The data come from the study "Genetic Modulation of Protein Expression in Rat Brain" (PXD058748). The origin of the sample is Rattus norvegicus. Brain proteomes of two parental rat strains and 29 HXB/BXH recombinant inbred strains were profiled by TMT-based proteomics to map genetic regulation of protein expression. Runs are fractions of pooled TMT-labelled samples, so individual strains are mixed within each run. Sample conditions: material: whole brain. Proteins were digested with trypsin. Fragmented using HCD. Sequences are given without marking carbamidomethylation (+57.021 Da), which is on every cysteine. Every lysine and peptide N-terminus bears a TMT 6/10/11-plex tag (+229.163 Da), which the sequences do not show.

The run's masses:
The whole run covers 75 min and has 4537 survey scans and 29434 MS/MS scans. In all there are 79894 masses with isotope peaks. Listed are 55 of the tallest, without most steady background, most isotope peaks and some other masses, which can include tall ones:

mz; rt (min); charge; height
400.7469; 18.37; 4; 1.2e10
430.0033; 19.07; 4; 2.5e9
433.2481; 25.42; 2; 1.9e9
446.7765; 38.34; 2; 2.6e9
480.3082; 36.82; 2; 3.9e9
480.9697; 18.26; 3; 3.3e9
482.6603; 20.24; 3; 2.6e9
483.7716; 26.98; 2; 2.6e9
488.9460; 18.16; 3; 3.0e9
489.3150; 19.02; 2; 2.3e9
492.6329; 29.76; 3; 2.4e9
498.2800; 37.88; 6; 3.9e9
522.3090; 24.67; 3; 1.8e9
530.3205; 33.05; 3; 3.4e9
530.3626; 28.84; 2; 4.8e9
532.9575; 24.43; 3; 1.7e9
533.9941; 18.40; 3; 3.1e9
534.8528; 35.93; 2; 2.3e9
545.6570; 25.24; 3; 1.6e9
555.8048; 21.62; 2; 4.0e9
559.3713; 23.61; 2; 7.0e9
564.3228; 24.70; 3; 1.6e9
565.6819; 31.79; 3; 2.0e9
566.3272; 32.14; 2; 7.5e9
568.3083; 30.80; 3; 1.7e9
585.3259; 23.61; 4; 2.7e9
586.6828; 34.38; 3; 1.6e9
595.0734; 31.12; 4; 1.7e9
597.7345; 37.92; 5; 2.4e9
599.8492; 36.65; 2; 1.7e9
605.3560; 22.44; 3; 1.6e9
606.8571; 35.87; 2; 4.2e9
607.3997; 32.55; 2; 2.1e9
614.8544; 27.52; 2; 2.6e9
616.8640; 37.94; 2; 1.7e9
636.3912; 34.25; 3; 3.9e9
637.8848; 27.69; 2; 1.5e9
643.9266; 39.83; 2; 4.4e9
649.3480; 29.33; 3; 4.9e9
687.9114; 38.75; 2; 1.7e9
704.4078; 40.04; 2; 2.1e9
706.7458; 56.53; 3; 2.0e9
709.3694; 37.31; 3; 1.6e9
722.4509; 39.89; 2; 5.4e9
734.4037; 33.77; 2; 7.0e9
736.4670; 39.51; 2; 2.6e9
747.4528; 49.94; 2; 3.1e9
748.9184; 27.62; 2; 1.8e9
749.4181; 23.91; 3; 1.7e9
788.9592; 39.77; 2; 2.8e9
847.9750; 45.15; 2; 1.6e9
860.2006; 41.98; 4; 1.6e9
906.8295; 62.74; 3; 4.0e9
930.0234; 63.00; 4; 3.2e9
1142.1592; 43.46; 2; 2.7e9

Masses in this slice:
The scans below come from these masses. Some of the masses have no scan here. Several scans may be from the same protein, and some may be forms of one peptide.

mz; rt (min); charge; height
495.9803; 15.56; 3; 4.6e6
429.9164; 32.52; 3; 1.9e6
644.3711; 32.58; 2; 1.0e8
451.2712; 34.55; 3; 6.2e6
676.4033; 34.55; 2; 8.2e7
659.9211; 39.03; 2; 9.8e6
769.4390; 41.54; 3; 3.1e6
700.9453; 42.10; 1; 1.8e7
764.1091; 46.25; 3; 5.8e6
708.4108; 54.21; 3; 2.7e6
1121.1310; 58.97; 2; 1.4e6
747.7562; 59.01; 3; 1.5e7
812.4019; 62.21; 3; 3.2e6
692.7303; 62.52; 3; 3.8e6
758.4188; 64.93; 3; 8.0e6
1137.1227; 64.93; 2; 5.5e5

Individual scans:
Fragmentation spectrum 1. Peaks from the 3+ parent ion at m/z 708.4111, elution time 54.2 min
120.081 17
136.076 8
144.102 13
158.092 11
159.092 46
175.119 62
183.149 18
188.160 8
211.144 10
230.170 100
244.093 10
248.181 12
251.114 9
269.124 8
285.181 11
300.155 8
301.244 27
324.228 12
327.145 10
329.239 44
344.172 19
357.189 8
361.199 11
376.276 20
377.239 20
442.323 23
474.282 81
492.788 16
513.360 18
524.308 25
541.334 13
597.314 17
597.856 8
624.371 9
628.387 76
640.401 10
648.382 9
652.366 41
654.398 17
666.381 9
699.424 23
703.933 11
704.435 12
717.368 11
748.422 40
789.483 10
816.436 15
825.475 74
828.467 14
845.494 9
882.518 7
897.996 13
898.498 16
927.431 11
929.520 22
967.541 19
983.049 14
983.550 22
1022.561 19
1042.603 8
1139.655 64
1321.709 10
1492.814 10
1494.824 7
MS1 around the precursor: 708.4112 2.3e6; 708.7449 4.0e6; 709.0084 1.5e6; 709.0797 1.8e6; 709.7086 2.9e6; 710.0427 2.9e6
Top candidate: VLADAERPLLVQDLWR, very high, 99%
From: Ras-interacting protein 1 (Rasip1, A0A8L2QHS0)
Peak assignments:
m/z 158.092: y1-NH3
m/z 159.092: imm W
m/z 175.119: y1
m/z 183.149: int PL-CO
m/z 211.144: int PL
m/z 230.170: whole tag
m/z 244.093: int QD
m/z 300.155: int LAD
m/z 301.244: a1
m/z 324.228: int PLL
m/z 329.239: b1
m/z 344.172: y2-NH3
m/z 357.189: int AER
m/z 361.199: y2
m/z 442.323: b2
m/z 474.282: y3
m/z 492.788: b7^2+
m/z 513.360: b3
m/z 597.856: b9^2+
m/z 628.387: b4
m/z 648.382: y10^2+
m/z 654.398: b10^2+
m/z 666.381: int PLLVQD
m/z 699.424: b5
m/z 703.933: b11^2+
m/z 704.435: b11^2+ 13C
m/z 717.368: y5
m/z 748.422: y12^2+
m/z 816.436: y6
m/z 825.475: b13^2+
m/z 828.467: b6
m/z 897.996: y15^2+
m/z 898.498: y15^2+ 13C
m/z 929.520: y7
m/z 967.541: b7-NH3
m/z 1042.603: y8
m/z 1139.655: y9

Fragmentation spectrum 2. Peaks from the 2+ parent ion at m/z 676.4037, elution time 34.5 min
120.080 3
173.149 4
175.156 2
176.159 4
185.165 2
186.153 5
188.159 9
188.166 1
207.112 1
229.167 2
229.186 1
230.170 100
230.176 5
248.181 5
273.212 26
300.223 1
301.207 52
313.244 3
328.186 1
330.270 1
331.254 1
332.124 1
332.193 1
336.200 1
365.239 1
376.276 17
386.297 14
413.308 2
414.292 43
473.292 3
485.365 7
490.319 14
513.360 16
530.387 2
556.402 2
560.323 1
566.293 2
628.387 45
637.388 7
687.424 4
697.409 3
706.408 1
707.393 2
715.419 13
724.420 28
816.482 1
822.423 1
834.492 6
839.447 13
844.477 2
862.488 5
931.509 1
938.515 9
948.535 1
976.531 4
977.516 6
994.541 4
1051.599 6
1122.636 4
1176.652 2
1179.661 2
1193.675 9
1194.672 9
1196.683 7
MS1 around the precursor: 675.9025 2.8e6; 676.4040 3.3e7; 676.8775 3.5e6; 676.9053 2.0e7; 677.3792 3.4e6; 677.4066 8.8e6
Top candidate: ALVDSFNK, very high, 99%
From: Protein disulfide isomerase Creld1 (Creld1, Q4V7F2)
Peak assignments:
m/z 120.080: imm F
m/z 230.170: whole tag
m/z 273.212: a1
m/z 301.207: b1
m/z 328.186: int LVD
m/z 376.276: y1
m/z 386.297: a2
m/z 414.292: b2
m/z 473.292: y2-NH3
m/z 485.365: a3
m/z 490.319: y2
m/z 513.360: b3
m/z 628.387: b4
m/z 637.388: y3
m/z 687.424: a5
m/z 697.409: b5-H2O
m/z 706.408: y4-H2O
m/z 707.393: y4-NH3
m/z 715.419: b5
m/z 724.420: y4
m/z 822.423: y5-NH3
m/z 834.492: a6
m/z 839.447: y5
m/z 844.477: b6-H2O
m/z 862.488: b6
m/z 938.515: y6
m/z 948.535: a7
m/z 976.531: b7
m/z 1051.599: y7

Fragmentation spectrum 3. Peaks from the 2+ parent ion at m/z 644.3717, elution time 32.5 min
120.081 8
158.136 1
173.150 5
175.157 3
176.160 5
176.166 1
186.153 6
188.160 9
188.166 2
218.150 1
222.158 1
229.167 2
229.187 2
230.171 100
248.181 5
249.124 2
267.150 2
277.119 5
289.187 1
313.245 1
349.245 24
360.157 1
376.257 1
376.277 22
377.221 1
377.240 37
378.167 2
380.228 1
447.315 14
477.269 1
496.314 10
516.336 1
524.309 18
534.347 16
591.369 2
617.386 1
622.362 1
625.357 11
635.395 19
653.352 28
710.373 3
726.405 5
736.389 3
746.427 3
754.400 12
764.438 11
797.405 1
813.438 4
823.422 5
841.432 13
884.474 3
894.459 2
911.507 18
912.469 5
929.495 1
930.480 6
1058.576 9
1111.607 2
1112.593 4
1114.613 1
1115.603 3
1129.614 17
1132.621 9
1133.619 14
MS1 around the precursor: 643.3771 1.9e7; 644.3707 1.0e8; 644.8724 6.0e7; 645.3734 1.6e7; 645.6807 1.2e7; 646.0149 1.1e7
Top candidate: FFETSAK, very high, 99%
From: Ras-related protein Rab-3C (Rab3c, P62824) (or a close relative)
Peak assignments:
m/z 120.081: imm F
m/z 230.171: whole tag
m/z 249.124: int FE-CO
m/z 277.119: int FE
m/z 349.245: a1
m/z 360.157: int FET-H2O
m/z 376.277: y1
m/z 377.240: b1
m/z 378.167: int FET
m/z 447.315: y2
m/z 496.314: a2
m/z 516.336: y3-H2O
m/z 524.309: b2
m/z 534.347: y3
m/z 617.386: y4-H2O
m/z 625.357: a3
m/z 635.395: y4
m/z 653.352: b3
m/z 726.405: a4
m/z 736.389: b4-H2O
m/z 746.427: y5-H2O
m/z 754.400: b4
m/z 764.438: y5
m/z 813.438: a5
m/z 823.422: b5-H2O
m/z 841.432: b5
m/z 884.474: a6
m/z 894.459: b6-H2O
m/z 911.507: y6
m/z 912.469: b6

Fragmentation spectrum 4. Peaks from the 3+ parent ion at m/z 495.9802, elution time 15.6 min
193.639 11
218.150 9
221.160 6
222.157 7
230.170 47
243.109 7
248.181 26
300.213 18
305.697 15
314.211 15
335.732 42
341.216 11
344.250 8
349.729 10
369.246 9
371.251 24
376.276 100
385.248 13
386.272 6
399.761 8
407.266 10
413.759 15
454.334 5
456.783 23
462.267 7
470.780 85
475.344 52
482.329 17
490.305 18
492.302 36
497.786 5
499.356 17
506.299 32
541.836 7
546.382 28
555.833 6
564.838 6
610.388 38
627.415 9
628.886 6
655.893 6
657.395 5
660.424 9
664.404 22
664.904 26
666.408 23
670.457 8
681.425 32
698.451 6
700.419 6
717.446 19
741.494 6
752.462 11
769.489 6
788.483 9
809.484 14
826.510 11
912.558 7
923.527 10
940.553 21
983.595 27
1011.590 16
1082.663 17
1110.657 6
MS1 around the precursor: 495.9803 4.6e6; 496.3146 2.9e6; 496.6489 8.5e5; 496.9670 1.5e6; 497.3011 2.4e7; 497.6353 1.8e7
Top candidate: RLQAAGNAVK, very high, 99%
From: Talin 2 (Tln2, A0A8I5Y6H9)
Peak assignments:
m/z 193.639: b1^2+
m/z 230.170: whole tag
m/z 243.109: int AGN
m/z 305.697: b3-NH3^2+
m/z 314.211: b3^2+
m/z 341.216: b4-NH3^2+
m/z 349.729: b4^2+
m/z 376.276: y1
m/z 385.248: b5^2+
m/z 386.272: b1
m/z 413.759: b6^2+
m/z 462.267: b7-NH3^2+
m/z 470.780: b7^2+
m/z 475.344: y2
m/z 482.329: b2-NH3
m/z 490.305: prec-NH3^3+
m/z 497.786: b8-NH3^2+
m/z 499.356: b2
m/z 506.299: b8^2+
m/z 546.382: y3
m/z 555.833: b9^2+
m/z 610.388: b3-NH3
m/z 627.415: b3
m/z 660.424: y4
m/z 670.457: a4
m/z 681.425: b4-NH3
m/z 698.451: b4
m/z 700.419: y5-NH3
m/z 717.446: y5
m/z 741.494: a5
m/z 752.462: b5-NH3
m/z 769.489: b5
m/z 788.483: y6
m/z 809.484: b6-NH3
m/z 826.510: b6
m/z 912.558: a7
m/z 923.527: b7-NH3
m/z 940.553: b7
m/z 983.595: a8
m/z 1011.590: b8
m/z 1082.663: a9
m/z 1110.657: b9

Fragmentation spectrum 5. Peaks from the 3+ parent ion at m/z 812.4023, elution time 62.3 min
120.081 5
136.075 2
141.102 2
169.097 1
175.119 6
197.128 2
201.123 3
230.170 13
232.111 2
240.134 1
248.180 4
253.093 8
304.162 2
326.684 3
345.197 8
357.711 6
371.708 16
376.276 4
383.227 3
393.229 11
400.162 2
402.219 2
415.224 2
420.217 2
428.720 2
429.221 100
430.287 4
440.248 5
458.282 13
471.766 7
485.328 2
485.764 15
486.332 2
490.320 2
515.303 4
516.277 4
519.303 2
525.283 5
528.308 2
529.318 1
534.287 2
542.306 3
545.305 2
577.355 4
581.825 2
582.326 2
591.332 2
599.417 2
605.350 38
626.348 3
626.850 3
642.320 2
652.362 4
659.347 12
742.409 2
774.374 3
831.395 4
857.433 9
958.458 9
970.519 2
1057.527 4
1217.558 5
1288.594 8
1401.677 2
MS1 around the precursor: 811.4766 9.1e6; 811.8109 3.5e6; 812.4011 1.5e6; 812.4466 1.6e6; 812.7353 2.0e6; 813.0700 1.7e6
Top candidate: DIFHDLIACVTM(+15.99)DNLQER, very high, 99%
From: SLIT-ROBO Rho GTPase-activating protein 2 (Srgap2, D4A208)
Peak assignments:
m/z 120.081: imm F
m/z 175.119: y1
m/z 201.123: int VT
m/z 230.170: whole tag
m/z 253.093: int HD
m/z 304.162: y2
m/z 345.197: b1
m/z 371.708: b4^2+
m/z 400.162: int FHD
m/z 420.217: b5-H2O^2+
m/z 429.221: b5^2+
m/z 430.287: a2
m/z 458.282: b2
m/z 485.764: b6^2+
m/z 542.306: b7^2+
m/z 545.305: y4
m/z 577.355: a3
m/z 605.350: b3
m/z 642.320: y5-NH3
m/z 659.347: y5
m/z 742.409: b4
m/z 774.374: y6
m/z 857.433: b5
m/z 958.458: y8-CH4SO
m/z 970.519: b6
m/z 1057.527: y9-CH4SO
m/z 1217.558: y10-CH4SO
m/z 1288.594: y11-CH4SO
m/z 1401.677: y12-CH4SO

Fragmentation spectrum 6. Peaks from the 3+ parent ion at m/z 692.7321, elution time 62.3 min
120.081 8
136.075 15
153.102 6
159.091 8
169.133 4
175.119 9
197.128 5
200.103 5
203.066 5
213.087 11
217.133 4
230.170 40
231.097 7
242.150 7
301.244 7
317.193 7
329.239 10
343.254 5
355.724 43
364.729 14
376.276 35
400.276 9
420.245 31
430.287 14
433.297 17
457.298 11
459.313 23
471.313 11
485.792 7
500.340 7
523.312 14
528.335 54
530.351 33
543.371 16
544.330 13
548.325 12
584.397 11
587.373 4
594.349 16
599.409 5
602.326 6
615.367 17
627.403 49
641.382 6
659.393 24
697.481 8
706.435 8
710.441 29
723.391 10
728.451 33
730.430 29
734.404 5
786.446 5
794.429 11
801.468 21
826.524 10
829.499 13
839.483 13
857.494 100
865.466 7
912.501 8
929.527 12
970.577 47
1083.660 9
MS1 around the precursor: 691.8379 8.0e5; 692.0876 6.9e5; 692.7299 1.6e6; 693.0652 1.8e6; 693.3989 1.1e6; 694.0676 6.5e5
Top candidate: VAGAVTELIQAAEAM(+15.99)K, very high, 99%
From: Talin 2 (Tln2, A0A8I5Y6H9)
Peak assignments:
m/z 200.103: int QA
m/z 213.087: int TE-H2O
m/z 230.170: whole tag
m/z 231.097: int TE
m/z 242.150: int IQ
m/z 301.244: a1
m/z 329.239: b1
m/z 376.276: y1
m/z 400.276: b2
m/z 457.298: b3
m/z 459.313: y2-CH4SO
m/z 500.340: a4
m/z 523.312: y2
m/z 528.335: b4
m/z 530.351: y3-CH4SO
m/z 594.349: y3
m/z 599.409: a5
m/z 627.403: b5
m/z 659.393: y4-CH4SO
m/z 710.441: b6-H2O
m/z 723.391: y4
m/z 728.451: b6
m/z 730.430: y5-CH4SO
m/z 794.429: y5
m/z 801.468: y6-CH4SO
m/z 829.499: a7
m/z 839.483: b7-H2O
m/z 857.494: b7
m/z 865.466: y6
m/z 929.527: y7-CH4SO
m/z 970.577: b8
m/z 1083.660: b9

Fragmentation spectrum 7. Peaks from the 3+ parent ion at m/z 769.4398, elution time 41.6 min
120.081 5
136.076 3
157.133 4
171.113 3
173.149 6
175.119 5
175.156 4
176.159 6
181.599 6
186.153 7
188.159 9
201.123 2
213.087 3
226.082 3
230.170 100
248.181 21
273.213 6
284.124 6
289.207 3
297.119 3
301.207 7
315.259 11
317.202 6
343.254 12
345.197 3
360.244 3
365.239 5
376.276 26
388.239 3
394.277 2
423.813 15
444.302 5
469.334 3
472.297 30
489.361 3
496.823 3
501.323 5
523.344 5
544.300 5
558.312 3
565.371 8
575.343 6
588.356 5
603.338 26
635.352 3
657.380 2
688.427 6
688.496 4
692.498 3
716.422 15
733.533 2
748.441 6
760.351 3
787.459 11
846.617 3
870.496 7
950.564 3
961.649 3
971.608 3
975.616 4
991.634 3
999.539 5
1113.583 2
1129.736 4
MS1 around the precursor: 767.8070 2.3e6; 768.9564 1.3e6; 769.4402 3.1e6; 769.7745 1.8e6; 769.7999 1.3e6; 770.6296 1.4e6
Top candidate: LEMIAM(+15.99)ENPADLKK, very high, 99%
From: Ubiquitin-protein ligase E3A (Ube3a, A0ABK0L068)
Peak assignments:
m/z 230.170: whole tag
m/z 284.124: int PAD
m/z 315.259: a1
m/z 343.254: b1
m/z 376.276: y1
m/z 423.813: y3^2+
m/z 444.302: a2
m/z 472.297: b2
m/z 565.371: y6^2+
m/z 575.343: a3
m/z 603.338: b3
m/z 688.427: a4
m/z 716.422: b4
m/z 733.533: y2
m/z 787.459: b5
m/z 846.617: y3
m/z 870.496: b6-CH4SO
m/z 961.649: y4
m/z 999.539: b7-CH4SO
m/z 1113.583: b8-CH4SO
m/z 1129.736: y6

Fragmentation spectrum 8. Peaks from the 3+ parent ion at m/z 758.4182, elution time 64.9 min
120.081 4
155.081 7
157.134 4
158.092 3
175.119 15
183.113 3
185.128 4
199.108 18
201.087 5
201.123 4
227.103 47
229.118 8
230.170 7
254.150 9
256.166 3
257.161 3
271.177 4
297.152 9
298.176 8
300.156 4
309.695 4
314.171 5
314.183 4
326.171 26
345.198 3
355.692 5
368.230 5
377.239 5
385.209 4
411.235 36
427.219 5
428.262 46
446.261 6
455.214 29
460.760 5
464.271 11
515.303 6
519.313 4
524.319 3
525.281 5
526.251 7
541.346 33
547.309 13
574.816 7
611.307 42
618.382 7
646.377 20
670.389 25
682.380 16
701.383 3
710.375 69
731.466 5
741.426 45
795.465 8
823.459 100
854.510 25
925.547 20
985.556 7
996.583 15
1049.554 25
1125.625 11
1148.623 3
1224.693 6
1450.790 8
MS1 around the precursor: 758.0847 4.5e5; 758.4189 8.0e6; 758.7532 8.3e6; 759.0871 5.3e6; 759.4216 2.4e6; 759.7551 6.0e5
Top candidate: FSM(+15.99)VLPEVEAALAEIPGVR, very high, 99%
From: Isochorismatase domain-containing protein 1 (Isoc1, F2Z3T7)
Peak assignments:
m/z 120.081: imm F
m/z 155.081: int PG
m/z 157.134: int AL-CO
m/z 158.092: y1-NH3
m/z 175.119: y1
m/z 185.128: int AL
m/z 199.108: int PE-CO
m/z 201.087: int EA
m/z 201.123: int EV-CO
m/z 227.103: int PE
m/z 229.118: int EV
m/z 230.170: whole tag
m/z 254.150: int PGV
m/z 256.166: int AAL
m/z 257.161: y2-NH3
m/z 271.177: y5^2+
m/z 300.156: int VEA
m/z 314.171: int LAE
m/z 314.183: y3-NH3
m/z 326.171: int PEV
m/z 377.239: b1
m/z 385.209: int EAAL
m/z 411.235: y4-NH3
m/z 428.262: y4
m/z 446.261: b2-H2O
m/z 455.214: int PEVE
m/z 464.271: b2
m/z 524.319: y5-NH3
m/z 526.251: int PEVEA
m/z 541.346: y5
m/z 547.309: b3-CH4SO
m/z 611.307: b3
m/z 646.377: b4-CH4SO
m/z 670.389: y6
m/z 682.380: a4
m/z 710.375: b4
m/z 741.426: y7
m/z 795.465: a5
m/z 823.459: b5
m/z 854.510: y8
m/z 925.547: y9
m/z 985.556: b7-CH4SO
m/z 996.583: y10
m/z 1049.554: b7
m/z 1125.625: y11
m/z 1148.623: b8
m/z 1224.693: y12
m/z 1450.790: y14

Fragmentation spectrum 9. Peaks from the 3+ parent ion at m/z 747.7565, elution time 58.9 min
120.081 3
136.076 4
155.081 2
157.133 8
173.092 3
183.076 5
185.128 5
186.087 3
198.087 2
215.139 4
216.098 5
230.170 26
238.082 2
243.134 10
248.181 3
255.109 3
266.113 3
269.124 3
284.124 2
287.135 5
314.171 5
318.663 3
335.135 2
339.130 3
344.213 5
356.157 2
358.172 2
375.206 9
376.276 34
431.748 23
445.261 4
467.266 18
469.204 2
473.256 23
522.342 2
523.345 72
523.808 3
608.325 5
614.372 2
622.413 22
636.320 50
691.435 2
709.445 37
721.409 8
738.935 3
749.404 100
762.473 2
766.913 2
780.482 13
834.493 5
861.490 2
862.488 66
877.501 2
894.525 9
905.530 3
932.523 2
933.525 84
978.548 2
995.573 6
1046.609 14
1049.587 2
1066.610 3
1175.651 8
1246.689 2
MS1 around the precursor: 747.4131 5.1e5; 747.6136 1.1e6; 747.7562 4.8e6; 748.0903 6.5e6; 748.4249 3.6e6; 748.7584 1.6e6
Top candidate: NEYLLALEATNASVFK, very high, 99%
From: SLIT-ROBO Rho GTPase-activating protein 2 (Srgap2, D4A208)
Peak assignments:
m/z 120.081: imm F
m/z 136.076: imm Y
m/z 155.081: int AT-H2O
m/z 157.133: int LA-CO
m/z 173.092: int AT
m/z 185.128: int LA
m/z 186.087: int NA
m/z 198.087: int TN-H2O
m/z 215.139: int LE-CO
m/z 216.098: int TN
m/z 230.170: whole tag
m/z 243.134: int LE
m/z 269.124: int ATN-H2O
m/z 287.135: int ATN
m/z 314.171: int ALE
m/z 344.213: b1
m/z 358.172: int ATNA
m/z 376.276: y1
m/z 445.261: a2
m/z 473.256: b2
m/z 523.345: y2
m/z 608.325: a3
m/z 622.413: y3
m/z 636.320: b3
m/z 691.435: y4-H2O
m/z 709.445: y4
m/z 721.409: a4
m/z 749.404: b4
m/z 762.473: y5-H2O
m/z 780.482: y5
m/z 834.493: a5
m/z 862.488: b5
m/z 877.501: y6-NH3
m/z 894.525: y6
m/z 905.530: a6
m/z 933.525: b6
m/z 978.548: y7-NH3
m/z 995.573: y7
m/z 1046.609: b7
m/z 1049.587: y8-NH3
m/z 1066.610: y8
m/z 1175.651: b8
m/z 1246.689: b9

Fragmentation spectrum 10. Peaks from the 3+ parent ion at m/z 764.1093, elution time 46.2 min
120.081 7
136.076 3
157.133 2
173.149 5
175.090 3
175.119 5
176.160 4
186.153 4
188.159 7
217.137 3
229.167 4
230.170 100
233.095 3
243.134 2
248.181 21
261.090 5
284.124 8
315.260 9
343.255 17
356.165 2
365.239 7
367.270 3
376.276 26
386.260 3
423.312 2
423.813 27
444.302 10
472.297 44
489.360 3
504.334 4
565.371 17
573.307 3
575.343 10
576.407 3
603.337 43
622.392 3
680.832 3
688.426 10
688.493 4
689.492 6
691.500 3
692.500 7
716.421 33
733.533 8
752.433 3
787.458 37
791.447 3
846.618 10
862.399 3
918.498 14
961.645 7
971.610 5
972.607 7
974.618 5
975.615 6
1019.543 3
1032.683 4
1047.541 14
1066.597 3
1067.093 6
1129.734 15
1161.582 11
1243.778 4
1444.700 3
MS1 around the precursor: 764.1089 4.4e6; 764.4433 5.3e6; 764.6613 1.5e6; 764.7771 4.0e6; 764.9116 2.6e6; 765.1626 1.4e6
Against scan 7, the neutral mass is about 15.99 Da lighter. The peaks in common include scan 7's b5, y1, y2, y3, y3^2+, y4, y6 and y6^2+.
Top candidate: LEMIAMENPADLKK, very high, 99%
From: Ubiquitin-protein ligase E3A (Ube3a, A0ABK0L068)
Peak assignments:
m/z 230.170: whole tag
m/z 233.095: int EM-CO
m/z 261.090: int EM
m/z 284.124: int PAD
m/z 315.260: a1
m/z 343.255: b1
m/z 367.270: y2^2+
m/z 376.276: y1
m/z 423.813: y3^2+
m/z 444.302: a2
m/z 472.297: b2
m/z 565.371: y6^2+
m/z 575.343: a3
m/z 603.337: b3
m/z 622.392: y7^2+
m/z 688.426: a4
m/z 716.421: b4
m/z 733.533: y2
m/z 752.433: y9^2+
m/z 787.458: b5
m/z 846.618: y3
m/z 918.498: b6
m/z 961.645: y4
m/z 1019.543: a7
m/z 1032.683: y5
m/z 1047.541: b7
m/z 1129.734: y6
m/z 1161.582: b8
m/z 1243.778: y7
m/z 1444.700: b11

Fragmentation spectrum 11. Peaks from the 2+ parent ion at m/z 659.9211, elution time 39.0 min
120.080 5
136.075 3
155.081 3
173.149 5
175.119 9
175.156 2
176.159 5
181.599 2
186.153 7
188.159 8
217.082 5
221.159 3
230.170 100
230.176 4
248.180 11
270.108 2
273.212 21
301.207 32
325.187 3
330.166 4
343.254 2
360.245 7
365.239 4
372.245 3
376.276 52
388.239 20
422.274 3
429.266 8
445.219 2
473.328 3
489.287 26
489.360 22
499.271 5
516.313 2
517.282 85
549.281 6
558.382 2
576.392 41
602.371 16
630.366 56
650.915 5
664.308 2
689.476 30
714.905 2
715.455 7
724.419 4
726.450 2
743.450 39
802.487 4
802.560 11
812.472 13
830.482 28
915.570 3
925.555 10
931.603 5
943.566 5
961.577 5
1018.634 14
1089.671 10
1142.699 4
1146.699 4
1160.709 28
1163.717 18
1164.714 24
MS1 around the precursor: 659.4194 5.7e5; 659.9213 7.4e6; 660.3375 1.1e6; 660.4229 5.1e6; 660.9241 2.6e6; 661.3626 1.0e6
Top candidate: ASEILSLK, very high, 99%
From: Leucine zipper putative tumor suppressor 1 (Lzts1, Q8CFC9)
Peak assignments:
m/z 217.082: int SE
m/z 230.170: whole tag
m/z 273.212: a1
m/z 301.207: b1
m/z 330.166: int SEI
m/z 360.245: a2
m/z 376.276: y1
m/z 388.239: b2
m/z 489.287: a3
m/z 489.360: y2
m/z 499.271: b3-H2O
m/z 517.282: b3
m/z 558.382: y3-H2O
m/z 576.392: y3
m/z 602.371: a4
m/z 630.366: b4
m/z 650.915: prec-H2O^2+
m/z 689.476: y4
m/z 715.455: a5
m/z 743.450: b5
m/z 802.487: a6
m/z 802.560: y5
m/z 812.472: b6-H2O
m/z 830.482: b6
m/z 915.570: a7
m/z 925.555: b7-H2O
m/z 931.603: y6
m/z 943.566: b7
m/z 1018.634: y7

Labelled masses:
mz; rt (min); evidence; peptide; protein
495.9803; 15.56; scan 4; RLQAAGNAVK; Tln2
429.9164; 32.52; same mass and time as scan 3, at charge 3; FFETSAK; Rab3c (or a close relative)
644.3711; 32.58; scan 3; FFETSAK; Rab3c (or a close relative)
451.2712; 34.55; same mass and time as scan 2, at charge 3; ALVDSFNK; Creld1
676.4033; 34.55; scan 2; ALVDSFNK; Creld1
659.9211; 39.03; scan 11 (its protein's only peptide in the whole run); ASEILSLK; Lzts1 (rests on one peptide)
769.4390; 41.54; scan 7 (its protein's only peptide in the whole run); LEMIAM(+15.99)ENPADLKK; Ube3a (rests on one peptide)
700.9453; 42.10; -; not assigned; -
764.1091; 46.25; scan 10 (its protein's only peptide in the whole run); LEMIAMENPADLKK; Ube3a (rests on one peptide)
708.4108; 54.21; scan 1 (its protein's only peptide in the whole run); VLADAERPLLVQDLWR; Rasip1 (rests on one peptide)
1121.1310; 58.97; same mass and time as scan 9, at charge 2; NEYLLALEATNASVFK; Srgap2
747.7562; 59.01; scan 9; NEYLLALEATNASVFK; Srgap2
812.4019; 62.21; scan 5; DIFHDLIACVTM(+15.99)DNLQER; Srgap2
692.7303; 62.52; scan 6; VAGAVTELIQAAEAM(+15.99)K; Tln2
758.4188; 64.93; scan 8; FSM(+15.99)VLPEVEAALAEIPGVR; Isoc1
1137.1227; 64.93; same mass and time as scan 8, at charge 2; FSM(+15.99)VLPEVEAALAEIPGVR; Isoc1

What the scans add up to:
- Scans 4 and 6: 2 peptides of Talin 2 (Tln2, A0A8I5Y6H9). These scans cover residues 2271-2286 and 2450-2459 of its 2536 residues.
- Scans 5 and 9: 2 peptides of SLIT-ROBO Rho GTPase-activating protein 2 (Srgap2, D4A208). These scans cover residues 251-266 and 580-597 of its 1071 residues.